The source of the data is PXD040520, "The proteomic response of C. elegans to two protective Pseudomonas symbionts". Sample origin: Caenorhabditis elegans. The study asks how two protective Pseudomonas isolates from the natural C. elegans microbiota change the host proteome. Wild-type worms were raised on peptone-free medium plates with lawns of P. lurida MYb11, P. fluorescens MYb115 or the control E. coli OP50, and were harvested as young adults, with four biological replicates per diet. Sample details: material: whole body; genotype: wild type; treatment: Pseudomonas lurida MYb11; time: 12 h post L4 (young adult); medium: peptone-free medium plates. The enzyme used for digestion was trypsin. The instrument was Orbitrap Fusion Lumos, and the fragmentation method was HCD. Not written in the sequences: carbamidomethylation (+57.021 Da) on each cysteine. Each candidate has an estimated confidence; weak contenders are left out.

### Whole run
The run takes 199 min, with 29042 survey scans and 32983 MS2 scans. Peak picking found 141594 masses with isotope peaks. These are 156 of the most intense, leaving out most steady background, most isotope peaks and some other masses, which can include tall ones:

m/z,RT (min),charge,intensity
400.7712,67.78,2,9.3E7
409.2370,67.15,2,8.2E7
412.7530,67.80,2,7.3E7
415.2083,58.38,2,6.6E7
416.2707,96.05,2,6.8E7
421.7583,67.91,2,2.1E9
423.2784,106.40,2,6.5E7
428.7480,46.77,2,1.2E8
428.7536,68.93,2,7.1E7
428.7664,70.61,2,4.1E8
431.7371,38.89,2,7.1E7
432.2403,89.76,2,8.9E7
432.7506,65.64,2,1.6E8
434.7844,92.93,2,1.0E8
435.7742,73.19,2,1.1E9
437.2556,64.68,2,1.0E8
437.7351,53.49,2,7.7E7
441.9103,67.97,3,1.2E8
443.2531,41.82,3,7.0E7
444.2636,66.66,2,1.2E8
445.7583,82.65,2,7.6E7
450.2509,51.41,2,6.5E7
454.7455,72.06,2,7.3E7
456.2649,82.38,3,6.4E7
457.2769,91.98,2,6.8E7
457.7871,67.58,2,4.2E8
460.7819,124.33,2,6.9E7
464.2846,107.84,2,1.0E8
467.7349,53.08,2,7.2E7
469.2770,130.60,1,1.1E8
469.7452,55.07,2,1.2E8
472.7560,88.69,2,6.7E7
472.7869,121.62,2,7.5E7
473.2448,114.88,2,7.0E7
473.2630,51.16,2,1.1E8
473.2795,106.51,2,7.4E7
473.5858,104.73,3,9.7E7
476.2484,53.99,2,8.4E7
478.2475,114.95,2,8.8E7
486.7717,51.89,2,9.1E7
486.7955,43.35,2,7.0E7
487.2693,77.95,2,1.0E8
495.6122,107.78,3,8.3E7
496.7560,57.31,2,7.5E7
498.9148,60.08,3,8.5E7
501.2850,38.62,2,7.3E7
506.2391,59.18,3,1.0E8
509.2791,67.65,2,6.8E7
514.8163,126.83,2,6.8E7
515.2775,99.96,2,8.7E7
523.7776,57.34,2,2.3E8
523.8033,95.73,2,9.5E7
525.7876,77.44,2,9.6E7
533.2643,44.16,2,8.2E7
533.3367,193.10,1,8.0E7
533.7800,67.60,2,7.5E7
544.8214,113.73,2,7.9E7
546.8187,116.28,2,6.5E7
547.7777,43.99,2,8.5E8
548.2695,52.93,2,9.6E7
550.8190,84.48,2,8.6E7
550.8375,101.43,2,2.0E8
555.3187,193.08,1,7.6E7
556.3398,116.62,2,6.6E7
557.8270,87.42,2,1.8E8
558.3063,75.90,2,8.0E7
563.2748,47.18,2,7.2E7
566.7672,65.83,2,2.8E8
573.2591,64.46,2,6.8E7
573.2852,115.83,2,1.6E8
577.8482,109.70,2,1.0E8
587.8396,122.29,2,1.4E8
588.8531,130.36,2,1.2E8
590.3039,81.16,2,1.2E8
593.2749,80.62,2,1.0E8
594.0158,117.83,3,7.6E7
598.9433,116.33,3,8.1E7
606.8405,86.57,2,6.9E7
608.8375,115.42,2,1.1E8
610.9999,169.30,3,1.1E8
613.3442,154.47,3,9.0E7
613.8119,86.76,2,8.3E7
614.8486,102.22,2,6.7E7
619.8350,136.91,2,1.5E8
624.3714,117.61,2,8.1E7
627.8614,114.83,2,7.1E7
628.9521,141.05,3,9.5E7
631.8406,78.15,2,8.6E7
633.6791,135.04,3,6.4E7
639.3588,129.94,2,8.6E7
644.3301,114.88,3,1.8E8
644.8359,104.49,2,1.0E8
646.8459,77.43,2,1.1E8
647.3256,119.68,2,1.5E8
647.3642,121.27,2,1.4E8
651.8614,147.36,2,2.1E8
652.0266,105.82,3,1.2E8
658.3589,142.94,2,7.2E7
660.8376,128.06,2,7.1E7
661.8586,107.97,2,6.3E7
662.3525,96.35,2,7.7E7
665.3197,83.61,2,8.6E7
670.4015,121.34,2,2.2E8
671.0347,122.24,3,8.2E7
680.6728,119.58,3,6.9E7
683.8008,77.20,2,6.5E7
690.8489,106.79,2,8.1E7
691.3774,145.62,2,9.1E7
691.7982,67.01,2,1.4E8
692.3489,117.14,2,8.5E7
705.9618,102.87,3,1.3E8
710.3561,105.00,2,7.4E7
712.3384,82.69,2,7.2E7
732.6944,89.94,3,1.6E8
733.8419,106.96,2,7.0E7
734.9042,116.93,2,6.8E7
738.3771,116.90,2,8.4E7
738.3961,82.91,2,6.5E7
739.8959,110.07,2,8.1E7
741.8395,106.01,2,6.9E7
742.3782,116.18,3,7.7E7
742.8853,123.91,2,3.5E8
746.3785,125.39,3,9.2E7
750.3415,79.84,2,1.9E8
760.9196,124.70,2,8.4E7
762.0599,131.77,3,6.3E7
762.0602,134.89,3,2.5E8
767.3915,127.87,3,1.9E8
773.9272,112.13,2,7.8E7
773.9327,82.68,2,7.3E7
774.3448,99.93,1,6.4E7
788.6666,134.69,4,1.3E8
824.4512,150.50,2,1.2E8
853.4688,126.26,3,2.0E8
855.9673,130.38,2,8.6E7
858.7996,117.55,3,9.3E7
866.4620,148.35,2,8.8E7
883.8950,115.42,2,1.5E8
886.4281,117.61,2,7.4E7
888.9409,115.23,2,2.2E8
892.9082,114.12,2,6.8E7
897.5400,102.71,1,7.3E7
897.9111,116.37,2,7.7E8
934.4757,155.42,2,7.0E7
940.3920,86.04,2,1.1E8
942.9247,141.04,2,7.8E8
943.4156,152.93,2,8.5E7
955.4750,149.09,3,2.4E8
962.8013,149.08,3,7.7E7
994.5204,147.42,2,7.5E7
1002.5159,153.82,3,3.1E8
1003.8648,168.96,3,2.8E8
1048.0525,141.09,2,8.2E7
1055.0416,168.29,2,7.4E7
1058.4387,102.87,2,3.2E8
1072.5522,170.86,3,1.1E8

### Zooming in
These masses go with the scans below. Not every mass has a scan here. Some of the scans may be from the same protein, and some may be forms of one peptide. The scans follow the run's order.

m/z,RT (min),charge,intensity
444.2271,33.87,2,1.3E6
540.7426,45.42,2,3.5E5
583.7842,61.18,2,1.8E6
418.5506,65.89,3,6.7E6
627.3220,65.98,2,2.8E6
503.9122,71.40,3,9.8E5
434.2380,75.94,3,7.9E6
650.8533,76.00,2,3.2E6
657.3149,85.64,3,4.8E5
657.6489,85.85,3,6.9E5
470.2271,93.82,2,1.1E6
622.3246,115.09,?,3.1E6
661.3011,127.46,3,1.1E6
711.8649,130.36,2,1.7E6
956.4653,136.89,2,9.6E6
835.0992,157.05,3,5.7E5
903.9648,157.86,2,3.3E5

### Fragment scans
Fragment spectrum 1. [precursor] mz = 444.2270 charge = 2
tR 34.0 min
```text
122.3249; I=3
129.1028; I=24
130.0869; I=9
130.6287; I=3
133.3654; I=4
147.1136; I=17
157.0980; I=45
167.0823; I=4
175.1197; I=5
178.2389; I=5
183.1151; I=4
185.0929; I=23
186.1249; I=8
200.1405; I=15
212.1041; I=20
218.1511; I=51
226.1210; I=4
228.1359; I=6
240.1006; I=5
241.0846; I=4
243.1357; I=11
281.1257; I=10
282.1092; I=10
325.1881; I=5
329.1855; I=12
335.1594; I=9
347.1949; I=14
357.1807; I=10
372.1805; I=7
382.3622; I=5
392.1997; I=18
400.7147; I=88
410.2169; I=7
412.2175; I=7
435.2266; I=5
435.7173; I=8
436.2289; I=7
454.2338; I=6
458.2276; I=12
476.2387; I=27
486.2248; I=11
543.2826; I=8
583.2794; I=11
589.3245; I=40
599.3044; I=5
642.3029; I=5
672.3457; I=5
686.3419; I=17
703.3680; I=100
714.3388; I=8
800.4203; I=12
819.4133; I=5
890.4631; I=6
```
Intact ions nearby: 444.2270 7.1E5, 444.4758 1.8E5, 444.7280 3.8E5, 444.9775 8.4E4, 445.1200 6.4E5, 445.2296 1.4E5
Fragment annotation:
147.1136,y1 +K
218.1511,y2 +A
347.1949,y3 +E
476.2387,y4 +E
589.3245,y5 +L
703.3680,y6 +N
800.4203,y7 +P
400.7147,y7^2+
185.0929,b2 +SP
412.2175,b4 +NL
129.1028,y1-H2O
130.0869,y1-NH3
200.1405,y2-H2O
329.1855,y3-H2O
458.2276,y4-H2O
686.3419,y6-NH3
392.1997,y7-NH3^2+
167.0823,b2-H2O
281.1257,b3-H2O
282.1092,b3-NH3
157.0980,a2
435.2266,precursor-H2O^2+
435.7173,precursor-NH3^2+
212.1041,int(PN)
228.1359,int(NL)
243.1357,int(LE)
325.1881,int(PNL)
357.1807,int(NLE)
372.1805,int(LEE)
454.2338,int(PNLE)
486.2248,int(NLEE)
583.2794,int(PNLEE)
Likeliest peptide: SPNLEEAK
Estimated probability: 99%

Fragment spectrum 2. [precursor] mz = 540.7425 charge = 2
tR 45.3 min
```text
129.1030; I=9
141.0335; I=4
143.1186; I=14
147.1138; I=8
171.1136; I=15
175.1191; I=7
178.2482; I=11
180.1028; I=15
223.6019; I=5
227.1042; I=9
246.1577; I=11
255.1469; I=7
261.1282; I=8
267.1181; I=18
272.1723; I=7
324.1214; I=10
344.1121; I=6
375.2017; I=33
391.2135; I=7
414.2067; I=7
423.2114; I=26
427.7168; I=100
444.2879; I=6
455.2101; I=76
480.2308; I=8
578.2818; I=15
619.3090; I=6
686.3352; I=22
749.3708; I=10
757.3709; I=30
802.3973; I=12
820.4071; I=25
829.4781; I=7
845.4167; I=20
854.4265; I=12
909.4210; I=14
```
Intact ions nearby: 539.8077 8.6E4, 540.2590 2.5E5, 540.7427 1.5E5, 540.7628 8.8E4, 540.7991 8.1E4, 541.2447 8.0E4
Fragment annotation: -
Likeliest peptide: none found

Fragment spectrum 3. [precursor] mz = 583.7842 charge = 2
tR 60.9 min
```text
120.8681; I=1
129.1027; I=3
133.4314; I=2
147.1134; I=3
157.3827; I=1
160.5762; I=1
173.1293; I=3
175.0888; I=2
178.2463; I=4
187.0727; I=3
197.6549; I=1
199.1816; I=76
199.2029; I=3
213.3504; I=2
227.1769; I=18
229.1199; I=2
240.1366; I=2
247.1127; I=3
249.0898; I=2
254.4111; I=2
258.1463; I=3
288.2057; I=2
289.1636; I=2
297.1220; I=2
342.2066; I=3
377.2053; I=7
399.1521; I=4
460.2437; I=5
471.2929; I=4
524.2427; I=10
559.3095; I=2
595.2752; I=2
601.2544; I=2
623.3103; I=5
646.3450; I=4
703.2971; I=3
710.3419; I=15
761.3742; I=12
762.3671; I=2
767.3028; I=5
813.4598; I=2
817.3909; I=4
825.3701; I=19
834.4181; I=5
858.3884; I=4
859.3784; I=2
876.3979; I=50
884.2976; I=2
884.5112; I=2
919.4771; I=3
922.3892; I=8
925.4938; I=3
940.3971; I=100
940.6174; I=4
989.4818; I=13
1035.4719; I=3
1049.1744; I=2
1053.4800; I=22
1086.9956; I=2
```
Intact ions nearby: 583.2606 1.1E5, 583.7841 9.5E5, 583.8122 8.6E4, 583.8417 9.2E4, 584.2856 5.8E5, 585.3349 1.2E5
Fragment annotation:
147.1134,y1 +K
377.2053,y3 +TE
524.2427,y4 +M(ox)
623.3103,y5 +V
710.3419,y6 +S
825.3701,y7 +D
940.3971,y8 +D
1053.4800,y9 +L
227.1769,b2 +LL
342.2066,b3 +D
129.1027,y1-H2O
258.1463,y2-H2O
460.2437,y4-CH4SO
559.3095,y5-CH4SO
646.3450,y6-CH4SO
761.3742,y7-CH4SO
876.3979,y8-CH4SO
922.3892,y8-H2O
989.4818,y9-CH4SO
1035.4719,y9-H2O
199.1816,a2
229.1199,int(LD)
247.1127,int(VM(ox))
249.0898,int(M(ox)T)
Likeliest peptide: LLDDSVM(ox)TEK
Estimated probability: 99%

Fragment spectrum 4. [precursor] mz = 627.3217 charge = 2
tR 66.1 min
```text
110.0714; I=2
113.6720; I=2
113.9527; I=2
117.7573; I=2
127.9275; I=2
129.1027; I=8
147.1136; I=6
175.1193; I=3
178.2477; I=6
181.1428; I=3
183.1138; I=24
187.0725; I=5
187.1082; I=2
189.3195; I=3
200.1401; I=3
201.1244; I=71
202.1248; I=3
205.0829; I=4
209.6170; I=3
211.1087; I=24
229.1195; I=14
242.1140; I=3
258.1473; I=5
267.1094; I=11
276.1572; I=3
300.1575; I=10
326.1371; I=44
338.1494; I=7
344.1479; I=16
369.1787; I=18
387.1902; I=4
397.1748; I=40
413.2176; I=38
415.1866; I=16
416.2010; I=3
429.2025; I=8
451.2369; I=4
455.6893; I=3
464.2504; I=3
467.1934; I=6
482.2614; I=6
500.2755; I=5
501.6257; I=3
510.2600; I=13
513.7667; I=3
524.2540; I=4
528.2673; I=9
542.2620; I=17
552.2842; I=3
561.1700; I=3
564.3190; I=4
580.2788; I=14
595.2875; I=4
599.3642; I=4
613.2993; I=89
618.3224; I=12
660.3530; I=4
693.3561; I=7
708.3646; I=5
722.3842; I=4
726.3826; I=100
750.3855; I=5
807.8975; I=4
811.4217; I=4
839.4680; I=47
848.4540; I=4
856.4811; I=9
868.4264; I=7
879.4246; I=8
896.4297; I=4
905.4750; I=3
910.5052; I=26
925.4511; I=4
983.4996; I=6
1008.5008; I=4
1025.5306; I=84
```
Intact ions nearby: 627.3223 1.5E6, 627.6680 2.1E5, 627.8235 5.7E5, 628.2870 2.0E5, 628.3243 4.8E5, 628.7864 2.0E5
Fragment annotation:
147.1136,y1 +K
276.1572,y2 +E
413.2176,y3 +H
542.2620,y4 +E
613.2993,y5 +A
726.3826,y6 +I
839.4680,y7 +L
910.5052,y8 +A
1025.5306,y9 +D
229.1195,b2 +EV
344.1479,b3 +D
415.1866,b4 +A
528.2673,b5 +L
129.1027,y1-H2O
258.1473,y2-H2O
524.2540,y4-H2O
595.2875,y5-H2O
1008.5008,y9-NH3
211.1087,b2-H2O
326.1371,b3-H2O
397.1748,b4-H2O
510.2600,b5-H2O
201.1244,a2
387.1902,a4
500.2755,a5
618.3224,precursor-H2O^2+
187.0725,int(DA)
267.1094,int(EH)
300.1575,int(DAL)
338.1494,int(AEH)
467.1934,int(AEHE)
110.0714,imm. H
Likeliest peptide: EVDALIAEHEK
Estimated probability: 99%

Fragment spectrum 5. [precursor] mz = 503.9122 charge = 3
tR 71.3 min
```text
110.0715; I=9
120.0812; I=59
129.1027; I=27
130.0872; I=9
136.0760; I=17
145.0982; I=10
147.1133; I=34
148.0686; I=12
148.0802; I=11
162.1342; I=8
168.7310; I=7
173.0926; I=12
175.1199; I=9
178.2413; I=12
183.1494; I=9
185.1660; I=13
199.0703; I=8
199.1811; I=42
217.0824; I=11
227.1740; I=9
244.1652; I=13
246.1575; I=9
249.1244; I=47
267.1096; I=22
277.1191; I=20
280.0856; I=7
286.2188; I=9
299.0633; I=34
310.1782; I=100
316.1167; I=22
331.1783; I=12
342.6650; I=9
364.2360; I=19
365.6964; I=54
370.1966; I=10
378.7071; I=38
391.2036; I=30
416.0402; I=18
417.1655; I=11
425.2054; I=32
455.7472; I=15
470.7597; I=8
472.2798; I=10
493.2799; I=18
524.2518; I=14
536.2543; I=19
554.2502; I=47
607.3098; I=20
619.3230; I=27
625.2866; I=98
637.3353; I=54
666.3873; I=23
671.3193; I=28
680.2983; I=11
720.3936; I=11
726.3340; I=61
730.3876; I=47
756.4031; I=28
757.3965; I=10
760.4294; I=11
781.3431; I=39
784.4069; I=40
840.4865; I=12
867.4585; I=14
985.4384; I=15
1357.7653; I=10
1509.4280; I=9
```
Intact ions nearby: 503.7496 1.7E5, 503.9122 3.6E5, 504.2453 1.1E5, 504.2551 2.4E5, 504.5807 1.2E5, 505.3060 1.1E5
Fragment annotation:
147.1133,y1 +K
310.1782,y2 +Y
425.2054,y3 +D
554.2502,y4 +E
625.2866,y5 +A
726.3340,y6 +T
227.1740,b2 +II
364.2360,b3 +H
493.2799,b4 +E
637.3353,b6 +SG
784.4069,b7 +F
129.1027,y1-H2O
130.0872,y1-NH3
619.3230,b6-H2O
199.1811,a2
756.4031,a7
145.0982,int(TA-CO)
173.0926,int(TA)
217.0824,int(ES)
249.1244,int(FT)
267.1096,int(HE)
316.1167,int(AED)
417.1655,int(TAED)
110.0715,imm. H
120.0812,imm. F
136.0760,imm. Y
Likeliest peptide: IIHESGFTAEDYK
Estimated probability: 99%

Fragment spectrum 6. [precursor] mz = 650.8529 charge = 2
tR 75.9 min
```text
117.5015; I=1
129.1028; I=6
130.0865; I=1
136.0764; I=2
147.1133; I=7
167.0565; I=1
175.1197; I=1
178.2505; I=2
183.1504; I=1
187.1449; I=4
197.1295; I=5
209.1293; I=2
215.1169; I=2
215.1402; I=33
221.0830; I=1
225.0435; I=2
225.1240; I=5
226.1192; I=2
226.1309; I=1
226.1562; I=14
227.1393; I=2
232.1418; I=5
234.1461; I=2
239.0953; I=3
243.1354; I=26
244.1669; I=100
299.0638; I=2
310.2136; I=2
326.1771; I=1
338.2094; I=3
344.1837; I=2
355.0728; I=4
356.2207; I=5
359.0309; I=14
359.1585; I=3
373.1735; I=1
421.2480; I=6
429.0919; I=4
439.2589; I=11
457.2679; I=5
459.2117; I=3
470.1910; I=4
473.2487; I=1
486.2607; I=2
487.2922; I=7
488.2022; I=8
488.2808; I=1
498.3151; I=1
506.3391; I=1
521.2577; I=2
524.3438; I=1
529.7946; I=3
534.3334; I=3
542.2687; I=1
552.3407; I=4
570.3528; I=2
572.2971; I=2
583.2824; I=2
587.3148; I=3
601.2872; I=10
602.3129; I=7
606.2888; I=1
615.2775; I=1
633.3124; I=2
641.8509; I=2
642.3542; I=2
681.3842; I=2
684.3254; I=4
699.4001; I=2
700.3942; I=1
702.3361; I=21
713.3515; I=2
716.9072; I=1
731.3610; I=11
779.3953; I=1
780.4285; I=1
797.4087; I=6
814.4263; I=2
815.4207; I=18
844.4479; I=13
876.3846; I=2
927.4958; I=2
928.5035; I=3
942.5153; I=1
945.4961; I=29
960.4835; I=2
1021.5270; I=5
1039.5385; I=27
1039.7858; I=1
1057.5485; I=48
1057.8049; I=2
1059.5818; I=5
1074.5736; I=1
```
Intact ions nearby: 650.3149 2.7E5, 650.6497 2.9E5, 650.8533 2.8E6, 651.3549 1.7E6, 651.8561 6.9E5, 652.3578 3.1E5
Fragment annotation:
147.1133,y1 +K
244.1669,y2 +P
487.2922,y4 +KD
602.3129,y5 +D
731.3610,y6 +E
844.4479,y7 +L
945.4961,y8 +T
473.2487,y8^2+
529.7946,y9^2+ +L
243.1354,b2 +EL
356.2207,b3 +L
457.2679,b4 +T
570.3528,b5 +L
699.4001,b6 +E
814.4263,b7 +D
942.5153,b8 +K
1057.5485,b9 +D
129.1028,y1-H2O
130.0865,y1-NH3
226.1562,y2-H2O
227.1393,y2-NH3
713.3515,y6-H2O
927.4958,y8-H2O
225.1240,b2-H2O
338.2094,b3-H2O
439.2589,b4-H2O
552.3407,b5-H2O
681.3842,b6-H2O
1039.5385,b9-H2O
215.1402,a2
641.8509,precursor-H2O^2+
344.1837,int(TLE)
359.1585,int(DKD)
373.1735,int(EDK)
459.2117,int(TLED)
486.2607,int(LEDK)
488.2022,int(EDKD)
642.3542,precursor-H2O^2+ isotope
Likeliest peptide: ELLTLEDKDPK
Estimated probability: 99%

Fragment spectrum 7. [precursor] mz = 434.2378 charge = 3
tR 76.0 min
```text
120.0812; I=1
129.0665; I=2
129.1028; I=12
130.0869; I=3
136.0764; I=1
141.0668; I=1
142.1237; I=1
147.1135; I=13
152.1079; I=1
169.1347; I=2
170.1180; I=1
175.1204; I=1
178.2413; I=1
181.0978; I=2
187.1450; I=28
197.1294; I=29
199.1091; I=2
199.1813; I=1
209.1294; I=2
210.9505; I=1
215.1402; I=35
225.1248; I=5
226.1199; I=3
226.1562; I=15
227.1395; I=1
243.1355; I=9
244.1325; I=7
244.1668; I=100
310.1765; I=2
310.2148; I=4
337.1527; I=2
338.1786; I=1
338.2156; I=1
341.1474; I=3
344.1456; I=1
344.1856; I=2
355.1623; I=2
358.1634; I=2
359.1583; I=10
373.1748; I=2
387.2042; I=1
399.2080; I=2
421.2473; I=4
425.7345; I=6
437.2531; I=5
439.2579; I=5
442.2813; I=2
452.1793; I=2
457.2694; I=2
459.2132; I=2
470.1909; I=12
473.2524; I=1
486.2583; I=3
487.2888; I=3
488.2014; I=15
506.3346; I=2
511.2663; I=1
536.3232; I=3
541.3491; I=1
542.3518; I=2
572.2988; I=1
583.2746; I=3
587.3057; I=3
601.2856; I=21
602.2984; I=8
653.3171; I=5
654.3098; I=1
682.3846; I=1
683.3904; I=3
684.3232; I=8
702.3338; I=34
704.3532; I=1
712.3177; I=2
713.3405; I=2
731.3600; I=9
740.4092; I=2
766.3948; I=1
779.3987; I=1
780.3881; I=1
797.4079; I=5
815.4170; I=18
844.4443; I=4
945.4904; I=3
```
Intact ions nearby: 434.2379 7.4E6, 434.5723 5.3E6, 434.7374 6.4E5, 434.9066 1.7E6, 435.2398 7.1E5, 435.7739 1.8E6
The same neutral mass as scan 6, at another charge and at about the same time. Recurring here: scan 6's b4, y1, y2, y4, y6, y7, y8 and y8^2+.
Fragment annotation:
147.1135,y1 +K
244.1668,y2 +P
487.2888,y4 +KD
731.3600,y6 +ED
844.4443,y7 +L
945.4904,y8 +T
473.2524,y8^2+
243.1355,b2 +EL
457.2694,b4 +LT
129.1028,y1-H2O
130.0869,y1-NH3
226.1562,y2-H2O
227.1395,y2-NH3
225.1248,b2-H2O
439.2579,b4-H2O
215.1402,a2
344.1856,int(TLE)
355.1623,int(EDK-H2O)
358.1634,int(LED)
359.1583,int(DKD)
373.1748,int(EDK)
459.2132,int(TLED)
486.2583,int(LEDK)
488.2014,int(EDKD)
Likeliest peptide: ELLTLEDKDPK
Estimated probability: 99%
Looks chimeric with: QGFVVYR, 2+, precursor 434.74. Ions: y1 175.1204, y3 437.2531, y4 536.3232, y5 683.3904, y6 740.4092

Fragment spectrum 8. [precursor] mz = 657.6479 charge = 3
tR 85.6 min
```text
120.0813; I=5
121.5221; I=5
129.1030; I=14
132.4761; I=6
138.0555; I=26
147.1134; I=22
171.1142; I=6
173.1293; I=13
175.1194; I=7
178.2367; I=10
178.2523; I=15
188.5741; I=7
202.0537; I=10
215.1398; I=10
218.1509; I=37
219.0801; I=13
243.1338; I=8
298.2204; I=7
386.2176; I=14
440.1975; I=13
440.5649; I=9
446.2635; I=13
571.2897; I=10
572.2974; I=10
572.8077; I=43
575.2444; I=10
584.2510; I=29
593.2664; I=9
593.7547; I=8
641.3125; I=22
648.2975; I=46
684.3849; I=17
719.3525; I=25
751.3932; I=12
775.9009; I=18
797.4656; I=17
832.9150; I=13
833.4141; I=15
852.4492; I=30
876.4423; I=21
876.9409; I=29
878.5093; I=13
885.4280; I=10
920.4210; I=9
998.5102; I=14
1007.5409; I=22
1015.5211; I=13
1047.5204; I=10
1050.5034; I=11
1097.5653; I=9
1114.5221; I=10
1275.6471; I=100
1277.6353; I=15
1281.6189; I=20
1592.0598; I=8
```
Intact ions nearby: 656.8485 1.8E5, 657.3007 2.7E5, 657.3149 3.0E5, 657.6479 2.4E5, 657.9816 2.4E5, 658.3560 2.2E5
Fragment annotation:
147.1134,y1 +K
218.1509,y2 +A
1047.5204,y10
1281.6189,y12 +SF
641.3125,y12^2+
719.3525,y14^2+ +GV
775.9009,y15^2+ +L
832.9150,y16^2+ +N
876.4423,y17^2+ +S
219.0801,b2 +AM(ox)
129.1030,y1-H2O
885.4280,y8-H2O
120.0813,imm. F
833.4141,y16^2+ isotope
876.9409,y17^2+ isotope
Likeliest peptide: AM(ox)SNLGVSFGSADREVDAK via the M+1 peak
Estimated probability: 90%

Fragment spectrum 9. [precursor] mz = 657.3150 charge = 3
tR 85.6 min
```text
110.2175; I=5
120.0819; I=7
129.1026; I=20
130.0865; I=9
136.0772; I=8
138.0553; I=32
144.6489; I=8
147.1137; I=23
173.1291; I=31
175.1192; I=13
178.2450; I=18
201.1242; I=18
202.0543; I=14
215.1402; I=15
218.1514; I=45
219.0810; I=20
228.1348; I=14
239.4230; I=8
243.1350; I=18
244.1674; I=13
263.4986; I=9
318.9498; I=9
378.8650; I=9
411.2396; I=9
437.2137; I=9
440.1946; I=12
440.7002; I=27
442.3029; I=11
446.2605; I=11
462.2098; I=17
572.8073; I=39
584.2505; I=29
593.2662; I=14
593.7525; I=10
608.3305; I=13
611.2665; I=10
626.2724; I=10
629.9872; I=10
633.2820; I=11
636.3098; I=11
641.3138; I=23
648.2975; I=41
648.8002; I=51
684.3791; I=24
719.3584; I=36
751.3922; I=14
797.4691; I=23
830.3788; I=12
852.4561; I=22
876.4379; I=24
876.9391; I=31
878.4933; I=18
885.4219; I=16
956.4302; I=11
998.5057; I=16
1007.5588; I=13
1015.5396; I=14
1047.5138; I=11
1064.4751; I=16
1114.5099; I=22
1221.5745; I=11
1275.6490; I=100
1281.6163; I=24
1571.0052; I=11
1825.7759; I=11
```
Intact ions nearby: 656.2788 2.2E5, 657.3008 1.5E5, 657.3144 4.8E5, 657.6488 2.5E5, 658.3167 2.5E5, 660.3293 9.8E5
Fragment annotation:
147.1137,y1 +K
218.1514,y2 +A
1047.5138,y10
1281.6163,y12 +SF
641.3138,y12^2+
719.3584,y14^2+ +GV
876.4379,y17^2+ +SNL
219.0810,b2 +AM(ox)
129.1026,y1-H2O
130.0865,y1-NH3
201.1242,y2-NH3
120.0819,imm. F
876.9391,y17^2+ isotope
Likeliest peptide: AM(ox)SNLGVSFGSADREVDAK
Estimated probability: 90%

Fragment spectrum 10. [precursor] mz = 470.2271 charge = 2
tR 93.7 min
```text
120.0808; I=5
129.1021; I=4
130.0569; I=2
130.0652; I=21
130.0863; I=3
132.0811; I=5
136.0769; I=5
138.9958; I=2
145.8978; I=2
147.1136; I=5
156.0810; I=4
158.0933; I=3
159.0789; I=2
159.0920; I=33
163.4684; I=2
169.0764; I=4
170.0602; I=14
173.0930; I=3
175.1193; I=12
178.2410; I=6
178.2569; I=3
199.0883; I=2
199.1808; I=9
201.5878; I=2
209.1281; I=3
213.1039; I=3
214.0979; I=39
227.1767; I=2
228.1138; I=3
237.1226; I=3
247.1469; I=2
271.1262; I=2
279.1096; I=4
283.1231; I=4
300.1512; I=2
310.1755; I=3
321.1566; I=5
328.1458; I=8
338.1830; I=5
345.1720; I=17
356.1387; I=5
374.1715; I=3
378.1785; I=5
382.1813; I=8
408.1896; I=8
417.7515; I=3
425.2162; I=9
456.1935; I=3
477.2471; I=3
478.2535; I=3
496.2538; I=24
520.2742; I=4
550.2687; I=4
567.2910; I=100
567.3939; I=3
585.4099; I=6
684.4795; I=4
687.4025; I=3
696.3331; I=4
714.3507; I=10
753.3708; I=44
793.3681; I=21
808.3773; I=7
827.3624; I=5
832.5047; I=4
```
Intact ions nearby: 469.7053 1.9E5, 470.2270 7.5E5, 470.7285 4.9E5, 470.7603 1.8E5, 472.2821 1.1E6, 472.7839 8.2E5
Fragment annotation:
175.1193,y1 +R
338.1830,y2 +Y
425.2162,y3 +S
496.2538,y4 +A
567.2910,y5 +A
753.3708,y6 +W
158.0933,y1-NH3
321.1566,y2-NH3
408.1896,y3-NH3
550.2687,y5-NH3
345.1720,a2
159.0789,int(AS)
136.0769,imm. Y
159.0920,imm. W
Likeliest peptide: WWAASYR
Estimated probability: 99%

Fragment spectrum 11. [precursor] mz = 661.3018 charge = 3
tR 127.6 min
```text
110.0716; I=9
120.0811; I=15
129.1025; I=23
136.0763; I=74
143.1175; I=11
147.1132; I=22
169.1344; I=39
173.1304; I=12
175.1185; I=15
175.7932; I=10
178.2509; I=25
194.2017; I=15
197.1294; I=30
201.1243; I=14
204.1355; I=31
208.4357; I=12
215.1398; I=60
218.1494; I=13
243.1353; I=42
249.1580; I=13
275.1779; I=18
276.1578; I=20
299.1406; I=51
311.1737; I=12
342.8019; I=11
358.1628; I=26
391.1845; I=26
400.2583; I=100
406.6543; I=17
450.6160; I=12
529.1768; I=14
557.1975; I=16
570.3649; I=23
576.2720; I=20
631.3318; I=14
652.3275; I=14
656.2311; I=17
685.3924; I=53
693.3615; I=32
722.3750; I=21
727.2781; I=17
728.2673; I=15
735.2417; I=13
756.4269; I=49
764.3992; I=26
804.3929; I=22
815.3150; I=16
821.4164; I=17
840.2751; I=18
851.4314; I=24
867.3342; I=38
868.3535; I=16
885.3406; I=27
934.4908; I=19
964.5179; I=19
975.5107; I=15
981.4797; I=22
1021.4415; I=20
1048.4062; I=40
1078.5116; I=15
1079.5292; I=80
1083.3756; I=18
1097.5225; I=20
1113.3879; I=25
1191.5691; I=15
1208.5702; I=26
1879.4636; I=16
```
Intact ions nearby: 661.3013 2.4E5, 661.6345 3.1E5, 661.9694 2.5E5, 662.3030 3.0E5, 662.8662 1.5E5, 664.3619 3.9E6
Fragment annotation:
147.1132,y1 +K
218.1494,y2 +A
693.3615,y6
821.4164,y7 +Q
934.4908,y8 +I
656.2311,b5
727.2781,b6 +A
885.3406,b8 +SA
1048.4062,b9 +Y
129.1025,y1-H2O
201.1243,y2-NH3
804.3929,y7-NH3
867.3342,b8-H2O
110.0716,imm. H
120.0811,imm. F
136.0763,imm. Y
Likeliest peptide: (pyro)-QDYHEASAYIQAQFEAK
Estimated probability: 99%

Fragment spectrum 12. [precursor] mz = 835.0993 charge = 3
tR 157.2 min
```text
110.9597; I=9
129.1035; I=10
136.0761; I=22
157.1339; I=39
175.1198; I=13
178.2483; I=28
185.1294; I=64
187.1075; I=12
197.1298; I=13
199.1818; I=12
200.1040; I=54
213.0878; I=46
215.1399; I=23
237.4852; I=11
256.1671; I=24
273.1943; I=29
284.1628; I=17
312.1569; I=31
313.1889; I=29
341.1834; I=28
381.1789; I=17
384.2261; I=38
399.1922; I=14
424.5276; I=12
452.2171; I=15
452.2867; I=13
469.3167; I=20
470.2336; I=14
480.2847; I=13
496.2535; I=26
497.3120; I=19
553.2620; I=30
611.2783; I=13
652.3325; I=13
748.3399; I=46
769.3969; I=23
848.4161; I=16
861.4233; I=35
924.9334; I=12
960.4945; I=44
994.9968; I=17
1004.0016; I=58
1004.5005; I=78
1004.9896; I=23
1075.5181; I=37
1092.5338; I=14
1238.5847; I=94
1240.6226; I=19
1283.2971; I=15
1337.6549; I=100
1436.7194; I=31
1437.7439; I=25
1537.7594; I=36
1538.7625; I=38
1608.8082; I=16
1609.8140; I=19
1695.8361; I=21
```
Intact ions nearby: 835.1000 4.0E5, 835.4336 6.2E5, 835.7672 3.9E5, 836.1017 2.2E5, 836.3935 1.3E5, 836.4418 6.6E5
Fragment annotation:
175.1198,y1 +R
496.2535,y4 +SAY
611.2783,y5 +D
748.3399,y6 +H
861.4233,y7 +L
960.4945,y8 +V
1075.5181,y9 +D
1238.5847,y10 +Y
1337.6549,y11 +V
1436.7194,y12 +V
1537.7594,y13 +T
769.3969,y13^2+
1608.8082,y14 +A
1695.8361,y15 +S
848.4161,y15^2+
1004.0016,y18^2+ +PDV
185.1294,b2 +AI
256.1671,b3 +A
384.2261,b4 +Q
497.3120,b5 +L
994.9968,y18-H2O^2+
480.2847,b5-NH3
157.1339,a2
469.3167,a5
187.1075,int(VS)
200.1040,int(AQ)
213.0878,int(PD)
312.1569,int(PDV)
313.1889,int(IAQ)
399.1922,int(PDVS)
136.0761,imm. Y
1004.5005,y18^2+ isotope
1538.7625,y13 isotope
1609.8140,y14 isotope
Likeliest peptide: AIAQLPDVSATVVYDVLHDSAYR
Estimated probability: 99%

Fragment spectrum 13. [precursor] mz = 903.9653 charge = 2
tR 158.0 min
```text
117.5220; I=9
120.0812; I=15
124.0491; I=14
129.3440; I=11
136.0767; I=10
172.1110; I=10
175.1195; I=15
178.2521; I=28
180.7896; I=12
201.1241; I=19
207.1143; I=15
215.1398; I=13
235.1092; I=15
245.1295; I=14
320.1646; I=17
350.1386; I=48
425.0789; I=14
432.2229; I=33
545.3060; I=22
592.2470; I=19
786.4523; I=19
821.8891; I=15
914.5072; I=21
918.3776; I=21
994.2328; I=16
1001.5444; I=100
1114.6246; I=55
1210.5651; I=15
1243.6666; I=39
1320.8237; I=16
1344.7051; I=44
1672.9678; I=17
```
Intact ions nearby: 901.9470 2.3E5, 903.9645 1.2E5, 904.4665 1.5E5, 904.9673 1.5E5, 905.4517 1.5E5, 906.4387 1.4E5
Fragment annotation:
175.1195,y1 +R
432.2229,y4 +GAE
545.3060,y5 +L
786.4523,y7 +QI
914.5072,y8 +Q
1001.5444,y9 +S
1114.6246,y10 +L
1243.6666,y11 +E
1344.7051,y12 +T
235.1092,b2 +SF
350.1386,b3 +D
207.1143,a2
201.1241,int(LS)
215.1398,int(LT)
120.0812,imm. F
Likeliest peptide: SFDLTELSQQILGAER
Estimated probability: 99%

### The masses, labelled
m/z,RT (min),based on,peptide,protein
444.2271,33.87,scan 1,SPNLEEAK,pas-3
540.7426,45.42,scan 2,no label,-
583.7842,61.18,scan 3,LLDDSVM(ox)TEK,pas-3
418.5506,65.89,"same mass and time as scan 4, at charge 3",EVDALIAEHEK,pas-3
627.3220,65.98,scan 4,EVDALIAEHEK,pas-3
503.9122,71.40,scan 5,IIHESGFTAEDYK,goa-1
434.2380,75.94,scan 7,ELLTLEDKDPK,rps-9
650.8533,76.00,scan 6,ELLTLEDKDPK,rps-9
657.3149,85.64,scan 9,AM(ox)SNLGVSFGSADREVDAK,goa-1
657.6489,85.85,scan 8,AM(ox)SNLGVSFGSADREVDAK via the M+1 peak,goa-1
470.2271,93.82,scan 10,WWAASYR,pas-3
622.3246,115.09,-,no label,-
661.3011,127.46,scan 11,(pyro)-QDYHEASAYIQAQFEAK,goa-1
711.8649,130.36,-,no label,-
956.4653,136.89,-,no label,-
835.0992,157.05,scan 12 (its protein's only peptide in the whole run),AIAQLPDVSATVVYDVLHDSAYR,START domain-containing protein 10 (O18155) (rests on one peptide)
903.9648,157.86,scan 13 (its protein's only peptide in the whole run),SFDLTELSQQILGAER,pola-1 (rests on one peptide)

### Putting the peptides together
- Scans 1, 3, 4 and 10: 4 peptides of Proteasome subunit alpha type-4 (pas-3, Q9N599). These scans cover residues 55-64, 92-98, 181-188 and 229-239 of its 250 residues.
- Scans 5, 8, 9 and 11: 3 peptides of Guanine nucleotide-binding protein G(o) subunit alpha (goa-1, P51875). These scans cover residues 55-67, 87-105 and 295-311 of its 354 residues.